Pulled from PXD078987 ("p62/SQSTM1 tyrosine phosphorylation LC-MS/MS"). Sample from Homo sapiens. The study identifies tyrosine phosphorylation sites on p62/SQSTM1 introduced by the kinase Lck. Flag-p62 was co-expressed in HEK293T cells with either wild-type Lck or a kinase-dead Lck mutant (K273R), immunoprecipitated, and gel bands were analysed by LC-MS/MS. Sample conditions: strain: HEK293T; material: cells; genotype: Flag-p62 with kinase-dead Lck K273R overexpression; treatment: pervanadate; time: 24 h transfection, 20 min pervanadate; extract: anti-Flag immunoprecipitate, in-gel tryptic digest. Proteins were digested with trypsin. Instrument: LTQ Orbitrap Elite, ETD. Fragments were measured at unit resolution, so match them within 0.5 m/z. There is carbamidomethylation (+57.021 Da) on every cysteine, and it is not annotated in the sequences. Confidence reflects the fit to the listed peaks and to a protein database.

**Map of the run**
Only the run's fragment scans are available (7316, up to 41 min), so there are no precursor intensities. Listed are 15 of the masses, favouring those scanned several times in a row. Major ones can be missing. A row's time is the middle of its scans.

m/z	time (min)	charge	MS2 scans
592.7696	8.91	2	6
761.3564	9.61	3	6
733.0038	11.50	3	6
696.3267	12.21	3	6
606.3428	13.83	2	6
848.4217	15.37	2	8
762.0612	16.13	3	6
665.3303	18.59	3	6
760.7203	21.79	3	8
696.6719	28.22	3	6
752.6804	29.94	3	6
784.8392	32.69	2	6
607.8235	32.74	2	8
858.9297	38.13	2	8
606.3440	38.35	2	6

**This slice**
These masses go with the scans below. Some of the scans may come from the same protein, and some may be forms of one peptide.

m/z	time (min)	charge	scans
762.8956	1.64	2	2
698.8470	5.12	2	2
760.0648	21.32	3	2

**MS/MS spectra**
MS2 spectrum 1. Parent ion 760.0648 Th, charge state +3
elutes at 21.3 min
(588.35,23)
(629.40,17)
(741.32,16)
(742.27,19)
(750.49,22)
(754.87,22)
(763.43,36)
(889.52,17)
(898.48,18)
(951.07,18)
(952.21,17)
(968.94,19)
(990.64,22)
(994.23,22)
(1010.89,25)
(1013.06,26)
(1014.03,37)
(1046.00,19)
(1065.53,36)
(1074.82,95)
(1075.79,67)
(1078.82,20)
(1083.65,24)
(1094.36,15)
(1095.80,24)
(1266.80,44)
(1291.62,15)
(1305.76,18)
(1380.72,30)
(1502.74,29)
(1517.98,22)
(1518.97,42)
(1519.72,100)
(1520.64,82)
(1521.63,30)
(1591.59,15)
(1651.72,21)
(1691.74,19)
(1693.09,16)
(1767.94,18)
Proposed peptide: LESLDISNTSITDITALLACK (confidence 90%)
Annotation: z5 (588.35) | c8 or y8 (889.52) | c9 (990.64) | z19++ (1010.89) | z20++ (1074.82) | c12 (1291.62) | c14 (1519.72) | z15 (1591.59) | c16 (1691.74)

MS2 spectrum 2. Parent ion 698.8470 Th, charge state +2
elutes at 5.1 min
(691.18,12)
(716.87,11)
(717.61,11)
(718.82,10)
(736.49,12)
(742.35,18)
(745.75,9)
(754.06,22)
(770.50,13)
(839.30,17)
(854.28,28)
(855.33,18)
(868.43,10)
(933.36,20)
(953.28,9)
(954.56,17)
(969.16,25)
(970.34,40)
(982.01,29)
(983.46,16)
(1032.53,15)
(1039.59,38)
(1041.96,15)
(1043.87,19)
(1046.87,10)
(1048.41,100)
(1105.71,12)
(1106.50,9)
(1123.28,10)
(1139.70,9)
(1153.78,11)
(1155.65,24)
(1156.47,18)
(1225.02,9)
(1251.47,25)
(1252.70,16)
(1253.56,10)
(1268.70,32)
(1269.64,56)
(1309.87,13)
Proposed peptide: AGVNNGNPLDAVQQ (confidence 99%)
Annotation: z8 (868.43) | z10 (1039.59) | c12 (1139.70) | z11 (1153.78) | z13 (1309.87)

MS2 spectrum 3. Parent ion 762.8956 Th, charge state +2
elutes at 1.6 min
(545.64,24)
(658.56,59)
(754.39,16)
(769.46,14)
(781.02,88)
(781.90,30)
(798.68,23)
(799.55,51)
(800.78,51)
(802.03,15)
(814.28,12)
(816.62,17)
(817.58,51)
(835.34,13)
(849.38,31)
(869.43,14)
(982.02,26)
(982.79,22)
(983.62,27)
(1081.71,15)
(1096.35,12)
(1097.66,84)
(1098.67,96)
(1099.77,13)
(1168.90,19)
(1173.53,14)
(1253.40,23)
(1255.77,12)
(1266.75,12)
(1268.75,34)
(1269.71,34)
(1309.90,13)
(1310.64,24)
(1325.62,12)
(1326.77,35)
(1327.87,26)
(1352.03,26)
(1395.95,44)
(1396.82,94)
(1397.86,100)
Proposed peptide: KAGVNNGNPLDAVQQ (confidence 99%)
Annotation: c7 (658.56) | z7 (754.39) | c11 (1097.66) | c12 (1168.90) | z13 (1309.90) | c14 (1395.95)

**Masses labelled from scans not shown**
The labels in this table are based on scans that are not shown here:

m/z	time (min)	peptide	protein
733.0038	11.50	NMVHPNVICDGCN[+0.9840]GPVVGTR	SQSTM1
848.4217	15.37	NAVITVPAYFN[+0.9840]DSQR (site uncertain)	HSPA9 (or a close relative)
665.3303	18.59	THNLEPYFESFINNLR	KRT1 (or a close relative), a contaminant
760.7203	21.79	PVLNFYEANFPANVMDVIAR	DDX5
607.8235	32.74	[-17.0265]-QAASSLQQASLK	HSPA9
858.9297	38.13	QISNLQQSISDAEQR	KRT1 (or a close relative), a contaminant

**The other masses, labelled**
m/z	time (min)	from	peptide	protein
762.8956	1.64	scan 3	KAGVNNGNPLDAVQQ	Streptavidin (P22629) of Streptomyces avidinii, a contaminant
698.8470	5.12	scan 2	AGVNNGNPLDAVQQ	Streptavidin (P22629) of Streptomyces avidinii, a contaminant
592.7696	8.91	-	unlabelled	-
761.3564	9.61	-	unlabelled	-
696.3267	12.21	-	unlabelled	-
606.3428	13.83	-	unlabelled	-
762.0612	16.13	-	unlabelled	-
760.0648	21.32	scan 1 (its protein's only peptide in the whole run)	LESLDISNTSITDITALLACK	ZYG11B (rests on one peptide)
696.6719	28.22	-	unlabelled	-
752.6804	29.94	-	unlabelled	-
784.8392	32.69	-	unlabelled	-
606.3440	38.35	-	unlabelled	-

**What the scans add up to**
- Scans 2 and 3: 2 peptides of Streptavidin (P22629, Streptomyces avidinii), a common contaminant. These scans cover residues 169-183 of its 183 residues.